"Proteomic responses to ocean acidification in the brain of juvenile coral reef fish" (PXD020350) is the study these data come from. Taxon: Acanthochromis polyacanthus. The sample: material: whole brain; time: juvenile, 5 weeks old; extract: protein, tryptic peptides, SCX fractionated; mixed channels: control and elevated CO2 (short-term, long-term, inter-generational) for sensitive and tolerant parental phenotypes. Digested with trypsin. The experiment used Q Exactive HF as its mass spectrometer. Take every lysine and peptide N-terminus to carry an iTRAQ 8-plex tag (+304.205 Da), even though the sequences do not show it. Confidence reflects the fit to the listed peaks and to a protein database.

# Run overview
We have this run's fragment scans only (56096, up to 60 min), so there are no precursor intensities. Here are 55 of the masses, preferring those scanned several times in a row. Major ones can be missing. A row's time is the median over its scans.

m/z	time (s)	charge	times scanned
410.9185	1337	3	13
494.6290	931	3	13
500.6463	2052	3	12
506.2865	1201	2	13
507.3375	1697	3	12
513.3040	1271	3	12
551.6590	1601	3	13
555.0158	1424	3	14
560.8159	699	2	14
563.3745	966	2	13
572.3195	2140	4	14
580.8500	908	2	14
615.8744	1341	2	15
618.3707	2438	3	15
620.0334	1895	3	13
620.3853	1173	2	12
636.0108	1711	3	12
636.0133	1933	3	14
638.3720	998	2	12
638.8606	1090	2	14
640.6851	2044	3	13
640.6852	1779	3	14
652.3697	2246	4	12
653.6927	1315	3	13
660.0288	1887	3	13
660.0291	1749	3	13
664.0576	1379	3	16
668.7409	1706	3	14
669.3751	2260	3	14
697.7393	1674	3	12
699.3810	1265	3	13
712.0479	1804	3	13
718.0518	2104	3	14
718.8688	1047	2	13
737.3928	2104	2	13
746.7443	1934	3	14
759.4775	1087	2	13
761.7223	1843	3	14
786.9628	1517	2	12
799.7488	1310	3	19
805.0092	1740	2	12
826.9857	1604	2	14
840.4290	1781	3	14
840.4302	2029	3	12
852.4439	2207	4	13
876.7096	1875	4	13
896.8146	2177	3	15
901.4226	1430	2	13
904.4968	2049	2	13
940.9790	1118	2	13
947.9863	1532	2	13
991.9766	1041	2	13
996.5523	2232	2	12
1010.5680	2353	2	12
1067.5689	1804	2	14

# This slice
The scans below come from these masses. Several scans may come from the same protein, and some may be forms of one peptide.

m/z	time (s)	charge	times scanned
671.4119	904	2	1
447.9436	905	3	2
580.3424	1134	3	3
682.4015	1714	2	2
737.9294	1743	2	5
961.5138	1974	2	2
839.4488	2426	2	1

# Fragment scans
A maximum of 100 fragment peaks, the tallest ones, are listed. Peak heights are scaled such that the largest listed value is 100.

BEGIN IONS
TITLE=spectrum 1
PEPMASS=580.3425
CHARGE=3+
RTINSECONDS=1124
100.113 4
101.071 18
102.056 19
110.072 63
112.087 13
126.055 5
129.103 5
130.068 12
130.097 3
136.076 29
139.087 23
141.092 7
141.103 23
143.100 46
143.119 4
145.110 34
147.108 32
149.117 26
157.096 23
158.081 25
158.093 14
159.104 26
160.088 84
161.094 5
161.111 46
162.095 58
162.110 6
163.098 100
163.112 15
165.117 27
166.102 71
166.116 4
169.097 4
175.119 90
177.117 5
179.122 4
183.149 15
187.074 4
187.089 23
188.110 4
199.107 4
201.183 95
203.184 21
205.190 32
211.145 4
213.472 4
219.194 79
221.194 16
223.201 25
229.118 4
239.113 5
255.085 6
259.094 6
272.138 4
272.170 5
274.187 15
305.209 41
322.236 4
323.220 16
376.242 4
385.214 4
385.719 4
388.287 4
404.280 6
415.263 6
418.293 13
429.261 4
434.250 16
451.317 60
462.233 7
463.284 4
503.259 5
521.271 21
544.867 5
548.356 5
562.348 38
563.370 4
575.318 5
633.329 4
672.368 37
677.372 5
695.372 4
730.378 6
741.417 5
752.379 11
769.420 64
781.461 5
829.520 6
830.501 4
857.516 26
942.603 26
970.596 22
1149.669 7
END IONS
Interpretation: ERPAVIPPIASER
Assignment confidence: 0.99
Peak labels: 175.119 -> y1, 462.233 -> y4, 575.318 -> y5, 672.368 -> y6, 769.420 -> y7, 385.214 -> y7^2+, 1149.669 -> y11, 857.516 -> b5, 429.261 -> b5^2+, 970.596 -> b6, 158.093 -> y1-17, 741.417 -> b4-17, 829.520 -> a5, 942.603 -> a6, 102.056 -> immonium E, 112.087 -> immonium R-17

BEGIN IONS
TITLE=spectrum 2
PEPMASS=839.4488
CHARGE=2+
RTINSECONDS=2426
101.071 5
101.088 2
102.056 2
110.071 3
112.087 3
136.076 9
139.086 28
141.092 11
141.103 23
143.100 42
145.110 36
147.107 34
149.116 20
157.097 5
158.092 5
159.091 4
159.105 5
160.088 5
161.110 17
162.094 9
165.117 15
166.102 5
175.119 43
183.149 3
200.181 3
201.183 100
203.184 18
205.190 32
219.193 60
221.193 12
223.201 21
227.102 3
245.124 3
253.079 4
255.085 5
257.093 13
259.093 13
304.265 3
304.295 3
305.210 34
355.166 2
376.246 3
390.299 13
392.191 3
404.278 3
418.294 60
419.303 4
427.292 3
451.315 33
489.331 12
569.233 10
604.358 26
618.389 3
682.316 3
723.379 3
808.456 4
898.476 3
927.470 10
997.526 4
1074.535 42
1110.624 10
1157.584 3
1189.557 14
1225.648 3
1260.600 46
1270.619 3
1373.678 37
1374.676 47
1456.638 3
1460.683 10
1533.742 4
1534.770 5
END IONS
Interpretation: IADFGFSNLFSR
Assignment confidence: 0.99
Peak labels: 175.119 -> y1, 723.379 -> y6, 927.470 -> y8, 1074.535 -> y9, 1189.557 -> y10, 1260.600 -> y11, 418.294 -> b1, 489.331 -> b2, 604.358 -> b3, 808.456 -> b5, 158.092 -> y1-17, 245.124 -> y2-17, 392.191 -> y3-17, 390.299 -> a1, 112.087 -> immonium R-17, 305.210 -> tag ion

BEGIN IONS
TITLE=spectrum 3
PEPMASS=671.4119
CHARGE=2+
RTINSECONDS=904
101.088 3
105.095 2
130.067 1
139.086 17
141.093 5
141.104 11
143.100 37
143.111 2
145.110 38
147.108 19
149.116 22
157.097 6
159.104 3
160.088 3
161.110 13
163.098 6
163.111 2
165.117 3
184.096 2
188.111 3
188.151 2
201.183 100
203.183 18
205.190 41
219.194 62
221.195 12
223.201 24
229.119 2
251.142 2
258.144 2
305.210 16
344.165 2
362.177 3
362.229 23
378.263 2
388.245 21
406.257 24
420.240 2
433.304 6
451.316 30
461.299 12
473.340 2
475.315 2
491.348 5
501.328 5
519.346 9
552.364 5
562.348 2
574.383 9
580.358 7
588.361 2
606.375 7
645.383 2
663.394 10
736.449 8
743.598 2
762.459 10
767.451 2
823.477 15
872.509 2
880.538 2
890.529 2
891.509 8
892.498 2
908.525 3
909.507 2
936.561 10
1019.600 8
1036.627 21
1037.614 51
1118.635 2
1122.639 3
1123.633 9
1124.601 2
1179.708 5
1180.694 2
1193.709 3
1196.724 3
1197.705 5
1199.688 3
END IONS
Interpretation: TISGVEK
Assignment confidence: 0.99
Peak labels: 451.316 -> y1, 580.358 -> y2, 736.449 -> y4, 823.477 -> y5, 936.561 -> y6, 406.257 -> b1, 519.346 -> b2, 606.375 -> b3, 663.394 -> b4, 762.459 -> b5, 891.509 -> b6, 433.304 -> y1-18, 562.348 -> y2-18, 501.328 -> b2-18, 588.361 -> b3-18, 645.383 -> b4-18, 378.263 -> a1, 491.348 -> a2, 305.210 -> tag ion

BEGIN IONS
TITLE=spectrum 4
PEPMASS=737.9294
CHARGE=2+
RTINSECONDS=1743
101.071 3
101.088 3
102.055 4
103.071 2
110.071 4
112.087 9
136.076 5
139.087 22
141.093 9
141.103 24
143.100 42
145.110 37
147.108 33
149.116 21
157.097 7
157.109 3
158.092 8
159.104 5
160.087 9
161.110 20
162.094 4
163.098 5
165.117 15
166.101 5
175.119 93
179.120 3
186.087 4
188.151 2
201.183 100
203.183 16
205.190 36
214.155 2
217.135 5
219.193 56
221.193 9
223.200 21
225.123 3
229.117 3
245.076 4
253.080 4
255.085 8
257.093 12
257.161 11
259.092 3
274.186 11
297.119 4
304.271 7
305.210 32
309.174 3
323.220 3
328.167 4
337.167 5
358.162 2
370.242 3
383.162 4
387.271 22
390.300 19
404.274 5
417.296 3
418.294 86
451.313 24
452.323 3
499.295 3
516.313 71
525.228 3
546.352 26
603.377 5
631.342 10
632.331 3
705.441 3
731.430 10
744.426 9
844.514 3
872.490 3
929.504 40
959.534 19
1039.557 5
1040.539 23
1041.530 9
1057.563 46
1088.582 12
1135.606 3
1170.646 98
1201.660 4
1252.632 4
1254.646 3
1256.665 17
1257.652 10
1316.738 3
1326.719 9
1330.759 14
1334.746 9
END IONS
Interpretation: LQGQLDELVR
Assignment confidence: 0.99
Peak labels: 175.119 -> y1, 274.186 -> y2, 387.271 -> y3, 516.313 -> y4, 631.342 -> y5, 744.426 -> y6, 872.490 -> y7, 929.504 -> y8, 1057.563 -> y9, 418.294 -> b1, 546.352 -> b2, 603.377 -> b3, 731.430 -> b4, 844.514 -> b5, 959.534 -> b6, 1088.582 -> b7, 1201.660 -> b8, 157.109 -> y1-18, 158.092 -> y1-17, 257.161 -> y2-17, 370.242 -> y3-17, 499.295 -> y4-17, 1039.557 -> y9-18, 1040.539 -> y9-17, 390.300 -> a1, 358.162 -> int. LDE, 101.071 -> immonium Q, 102.055 -> immonium E, 112.087 -> immonium R-17, 305.210 -> tag ion

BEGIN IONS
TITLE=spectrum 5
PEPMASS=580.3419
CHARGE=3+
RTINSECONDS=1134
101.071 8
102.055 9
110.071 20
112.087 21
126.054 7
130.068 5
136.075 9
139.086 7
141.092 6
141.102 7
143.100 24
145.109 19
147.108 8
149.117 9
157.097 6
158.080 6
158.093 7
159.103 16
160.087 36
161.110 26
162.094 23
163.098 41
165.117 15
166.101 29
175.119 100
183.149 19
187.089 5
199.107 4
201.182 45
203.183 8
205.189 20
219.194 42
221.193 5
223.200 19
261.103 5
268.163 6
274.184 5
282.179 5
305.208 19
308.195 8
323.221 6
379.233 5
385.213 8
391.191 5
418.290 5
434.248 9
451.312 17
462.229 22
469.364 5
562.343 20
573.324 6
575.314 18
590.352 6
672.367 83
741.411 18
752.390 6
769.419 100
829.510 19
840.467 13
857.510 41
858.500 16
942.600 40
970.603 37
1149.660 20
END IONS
The same precursor as scan 1 and at about the same time. Shared peaks include scan 1's b6, y1, y4, y5, y6, y7, y7^2+ and y11.
Interpretation: ERPAVIPPIASER
Assignment confidence: 0.99
Peak labels: 175.119 -> y1, 391.191 -> y3, 462.229 -> y4, 575.314 -> y5, 672.367 -> y6, 769.419 -> y7, 385.213 -> y7^2+, 1149.660 -> y11, 590.352 -> b2, 857.510 -> b5, 970.603 -> b6, 158.093 -> y1-17, 752.390 -> y7-17, 573.324 -> b2-17, 942.600 -> a6, 268.163 -> int. PAV, 282.179 -> int. PIA, 308.195 -> int. IPP, 379.233 -> int. PPIA, 102.055 -> immonium E, 112.087 -> immonium R-17

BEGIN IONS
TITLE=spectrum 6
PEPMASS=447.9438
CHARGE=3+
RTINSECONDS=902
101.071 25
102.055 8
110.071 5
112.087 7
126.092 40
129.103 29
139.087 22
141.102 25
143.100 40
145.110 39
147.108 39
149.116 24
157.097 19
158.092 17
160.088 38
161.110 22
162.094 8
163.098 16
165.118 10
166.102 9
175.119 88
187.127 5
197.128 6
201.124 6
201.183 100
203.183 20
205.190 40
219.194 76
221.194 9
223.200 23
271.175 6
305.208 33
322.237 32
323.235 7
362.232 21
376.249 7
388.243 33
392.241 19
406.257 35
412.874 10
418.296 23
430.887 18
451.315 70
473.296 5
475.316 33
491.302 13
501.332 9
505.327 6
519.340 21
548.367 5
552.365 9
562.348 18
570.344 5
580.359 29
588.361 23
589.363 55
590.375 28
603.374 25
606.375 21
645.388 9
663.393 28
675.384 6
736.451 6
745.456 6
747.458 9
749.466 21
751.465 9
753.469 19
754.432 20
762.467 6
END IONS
Same neutral mass as scan 3, in a different charge state and at about the same time. Shared peaks include that scan's b1, b2, b3, b4, b5, y1, y2 and y4.
Interpretation: TISGVEK
Assignment confidence: 0.99
Peak labels: 451.315 -> y1, 580.359 -> y2, 736.451 -> y4, 406.257 -> b1, 519.340 -> b2, 606.375 -> b3, 663.393 -> b4, 762.467 -> b5, 562.348 -> y2-18, 501.332 -> b2-18, 588.361 -> b3-18, 645.388 -> b4-18, 102.055 -> immonium E

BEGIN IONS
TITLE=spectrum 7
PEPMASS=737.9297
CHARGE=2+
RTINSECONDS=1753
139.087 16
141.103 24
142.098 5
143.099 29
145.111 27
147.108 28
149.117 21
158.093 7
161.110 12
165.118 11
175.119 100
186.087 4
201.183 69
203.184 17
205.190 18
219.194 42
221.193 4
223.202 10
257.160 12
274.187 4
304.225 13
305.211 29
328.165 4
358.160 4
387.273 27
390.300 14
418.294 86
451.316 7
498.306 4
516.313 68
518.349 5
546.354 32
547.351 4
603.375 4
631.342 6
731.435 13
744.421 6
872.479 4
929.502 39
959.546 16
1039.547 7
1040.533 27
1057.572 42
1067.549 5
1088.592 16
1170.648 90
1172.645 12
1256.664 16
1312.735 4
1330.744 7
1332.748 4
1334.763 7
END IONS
The same precursor as scan 4 and at about the same time. The peaks in common include that scan's y2, y3, y4, y5, y6, y7, y8 and y9.
Interpretation: LQGQLDELVR
Assignment confidence: 0.99
Peak labels: 175.119 -> y1, 274.187 -> y2, 387.273 -> y3, 516.313 -> y4, 631.342 -> y5, 744.421 -> y6, 872.479 -> y7, 929.502 -> y8, 1057.572 -> y9, 418.294 -> b1, 546.354 -> b2, 603.375 -> b3, 731.435 -> b4, 959.546 -> b6, 1088.592 -> b7, 158.093 -> y1-17, 257.160 -> y2-17, 498.306 -> y4-18, 1039.547 -> y9-18, 1040.533 -> y9-17, 390.300 -> a1, 186.087 -> int. QG, 358.160 -> int. LDE, 305.211 -> tag ion

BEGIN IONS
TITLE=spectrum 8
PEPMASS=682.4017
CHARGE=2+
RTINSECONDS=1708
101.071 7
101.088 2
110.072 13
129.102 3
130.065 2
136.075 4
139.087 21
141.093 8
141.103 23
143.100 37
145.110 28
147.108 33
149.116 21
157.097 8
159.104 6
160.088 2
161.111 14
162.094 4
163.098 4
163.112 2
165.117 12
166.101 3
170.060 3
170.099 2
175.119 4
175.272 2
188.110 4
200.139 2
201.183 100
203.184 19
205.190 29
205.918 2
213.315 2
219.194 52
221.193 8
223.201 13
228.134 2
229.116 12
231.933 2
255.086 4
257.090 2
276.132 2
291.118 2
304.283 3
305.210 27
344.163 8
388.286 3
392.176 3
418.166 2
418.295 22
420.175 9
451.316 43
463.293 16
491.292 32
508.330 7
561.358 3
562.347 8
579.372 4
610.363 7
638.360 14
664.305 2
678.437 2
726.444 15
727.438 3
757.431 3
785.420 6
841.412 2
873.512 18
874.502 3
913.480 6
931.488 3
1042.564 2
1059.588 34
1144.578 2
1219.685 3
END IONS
Interpretation: unknown

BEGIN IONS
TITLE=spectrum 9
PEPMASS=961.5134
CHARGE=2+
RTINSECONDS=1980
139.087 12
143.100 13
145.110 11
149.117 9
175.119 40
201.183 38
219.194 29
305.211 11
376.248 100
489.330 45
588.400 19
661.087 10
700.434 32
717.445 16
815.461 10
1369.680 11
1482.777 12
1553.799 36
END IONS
Interpretation: ALVEM(ox)QDDVAELLR
Assignment confidence: 0.99
Peak labels: 175.119 -> y1, 700.434 -> y6, 815.461 -> y7, 376.248 -> b1, 489.330 -> b2, 588.400 -> b3, 717.445 -> b4, 1482.777 -> y13-64, 305.211 -> tag ion

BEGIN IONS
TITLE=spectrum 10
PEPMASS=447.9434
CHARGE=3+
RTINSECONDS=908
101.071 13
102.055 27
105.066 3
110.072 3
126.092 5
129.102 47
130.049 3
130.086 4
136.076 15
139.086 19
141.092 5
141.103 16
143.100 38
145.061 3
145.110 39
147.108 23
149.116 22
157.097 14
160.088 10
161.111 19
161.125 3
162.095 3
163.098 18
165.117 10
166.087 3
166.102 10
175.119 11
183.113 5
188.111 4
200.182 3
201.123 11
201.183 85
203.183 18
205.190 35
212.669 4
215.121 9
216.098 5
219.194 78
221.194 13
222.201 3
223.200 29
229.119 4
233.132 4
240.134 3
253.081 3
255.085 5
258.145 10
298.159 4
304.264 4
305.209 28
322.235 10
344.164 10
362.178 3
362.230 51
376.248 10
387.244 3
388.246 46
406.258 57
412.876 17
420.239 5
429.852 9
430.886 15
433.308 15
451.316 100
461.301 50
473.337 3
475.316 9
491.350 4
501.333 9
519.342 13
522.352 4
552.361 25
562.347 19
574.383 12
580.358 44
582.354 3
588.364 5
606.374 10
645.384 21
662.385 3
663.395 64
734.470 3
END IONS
Same neutral mass as scan 3, at another charge and at about the same time. Recurring here: that scan's b1, b2, b3, b4, y1 and y2.
Interpretation: TISGVEK
Assignment confidence: 0.99
Peak labels: 451.316 -> y1, 580.358 -> y2, 406.258 -> b1, 519.342 -> b2, 606.374 -> b3, 663.395 -> b4, 433.308 -> y1-18, 562.347 -> y2-18, 501.333 -> b2-18, 588.364 -> b3-18, 645.384 -> b4-18, 491.350 -> a2, 240.134 -> int. ISG-18, 258.145 -> int. ISG, 102.055 -> immonium E, 305.209 -> tag ion

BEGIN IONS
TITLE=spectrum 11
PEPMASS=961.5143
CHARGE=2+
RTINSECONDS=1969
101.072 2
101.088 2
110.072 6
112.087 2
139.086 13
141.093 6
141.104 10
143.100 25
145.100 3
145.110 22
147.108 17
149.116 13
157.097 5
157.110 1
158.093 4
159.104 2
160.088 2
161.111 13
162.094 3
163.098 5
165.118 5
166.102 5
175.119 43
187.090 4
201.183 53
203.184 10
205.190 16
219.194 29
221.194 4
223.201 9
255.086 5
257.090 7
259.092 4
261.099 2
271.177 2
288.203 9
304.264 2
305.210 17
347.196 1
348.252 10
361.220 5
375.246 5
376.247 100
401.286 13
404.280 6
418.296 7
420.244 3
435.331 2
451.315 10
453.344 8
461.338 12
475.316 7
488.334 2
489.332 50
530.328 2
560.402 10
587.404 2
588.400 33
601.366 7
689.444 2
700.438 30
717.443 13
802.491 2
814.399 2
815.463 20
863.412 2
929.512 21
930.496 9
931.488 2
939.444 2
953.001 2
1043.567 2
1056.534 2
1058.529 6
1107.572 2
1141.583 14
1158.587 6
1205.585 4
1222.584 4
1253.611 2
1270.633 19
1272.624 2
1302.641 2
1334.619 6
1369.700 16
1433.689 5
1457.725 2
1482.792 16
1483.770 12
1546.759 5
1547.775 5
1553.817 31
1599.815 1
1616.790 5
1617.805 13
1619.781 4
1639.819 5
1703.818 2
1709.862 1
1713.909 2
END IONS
The same precursor as scan 9 and at about the same time. Recurring here: scan 9's b1, b2, b3, b4, y1, y6 and y7.
Interpretation: ALVEM(ox)QDDVAELLR
Assignment confidence: 0.99
Peak labels: 175.119 -> y1, 288.203 -> y2, 401.286 -> y3, 530.328 -> y4, 601.366 -> y5, 700.438 -> y6, 815.463 -> y7, 930.496 -> y8, 1058.529 -> y9, 1205.585 -> y10, 1334.619 -> y11, 1433.689 -> y12, 1546.759 -> y13, 376.247 -> b1, 489.332 -> b2, 588.400 -> b3, 717.443 -> b4, 1107.572 -> b7, 1222.584 -> b8, 157.110 -> y1-18, 158.093 -> y1-17, 271.177 -> y2-17, 1141.583 -> y10-64, 1369.700 -> y12-64, 1043.567 -> b7-64, 1158.587 -> b8-64, 1616.790 -> b12-18, 1617.805 -> b12-17, 348.252 -> a1, 461.338 -> a2, 560.402 -> a3, 689.444 -> a4, 929.512 -> p-64^2+, 953.001 -> p-17^2+, 101.072 -> immonium Q, 112.087 -> immonium R-17, 305.210 -> tag ion, 1547.775 -> y13 isotope

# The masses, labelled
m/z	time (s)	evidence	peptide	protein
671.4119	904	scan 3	TISGVEK	Protein tweety homolog (A0A3Q1FKU4)
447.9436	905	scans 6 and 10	TISGVEK	Protein tweety homolog (A0A3Q1FKU4)
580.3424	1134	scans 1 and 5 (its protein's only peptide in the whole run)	ERPAVIPPIASER	Coiled-coil domain containing 92 (A0A3Q1EDI5) (rests on one peptide)
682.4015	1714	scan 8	not assigned	-
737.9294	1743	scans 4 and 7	LQGQLDELVR	Protein tweety homolog (A0A3Q1FKU4)
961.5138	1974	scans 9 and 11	ALVEM(ox)QDDVAELLR	Protein tweety homolog (A0A3Q1FKU4)
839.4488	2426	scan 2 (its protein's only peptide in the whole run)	IADFGFSNLFSR	non-specific serine/threonine protein kinase (A0A3Q1F6Y7) (rests on one peptide)

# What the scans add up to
- Scans 3, 4, 6, 7, 9, 10 and 11: 3 peptides of Protein tweety homolog (A0A3Q1FKU4). These scans cover residues 138-144, 181-190 and 327-340 of its 554 residues.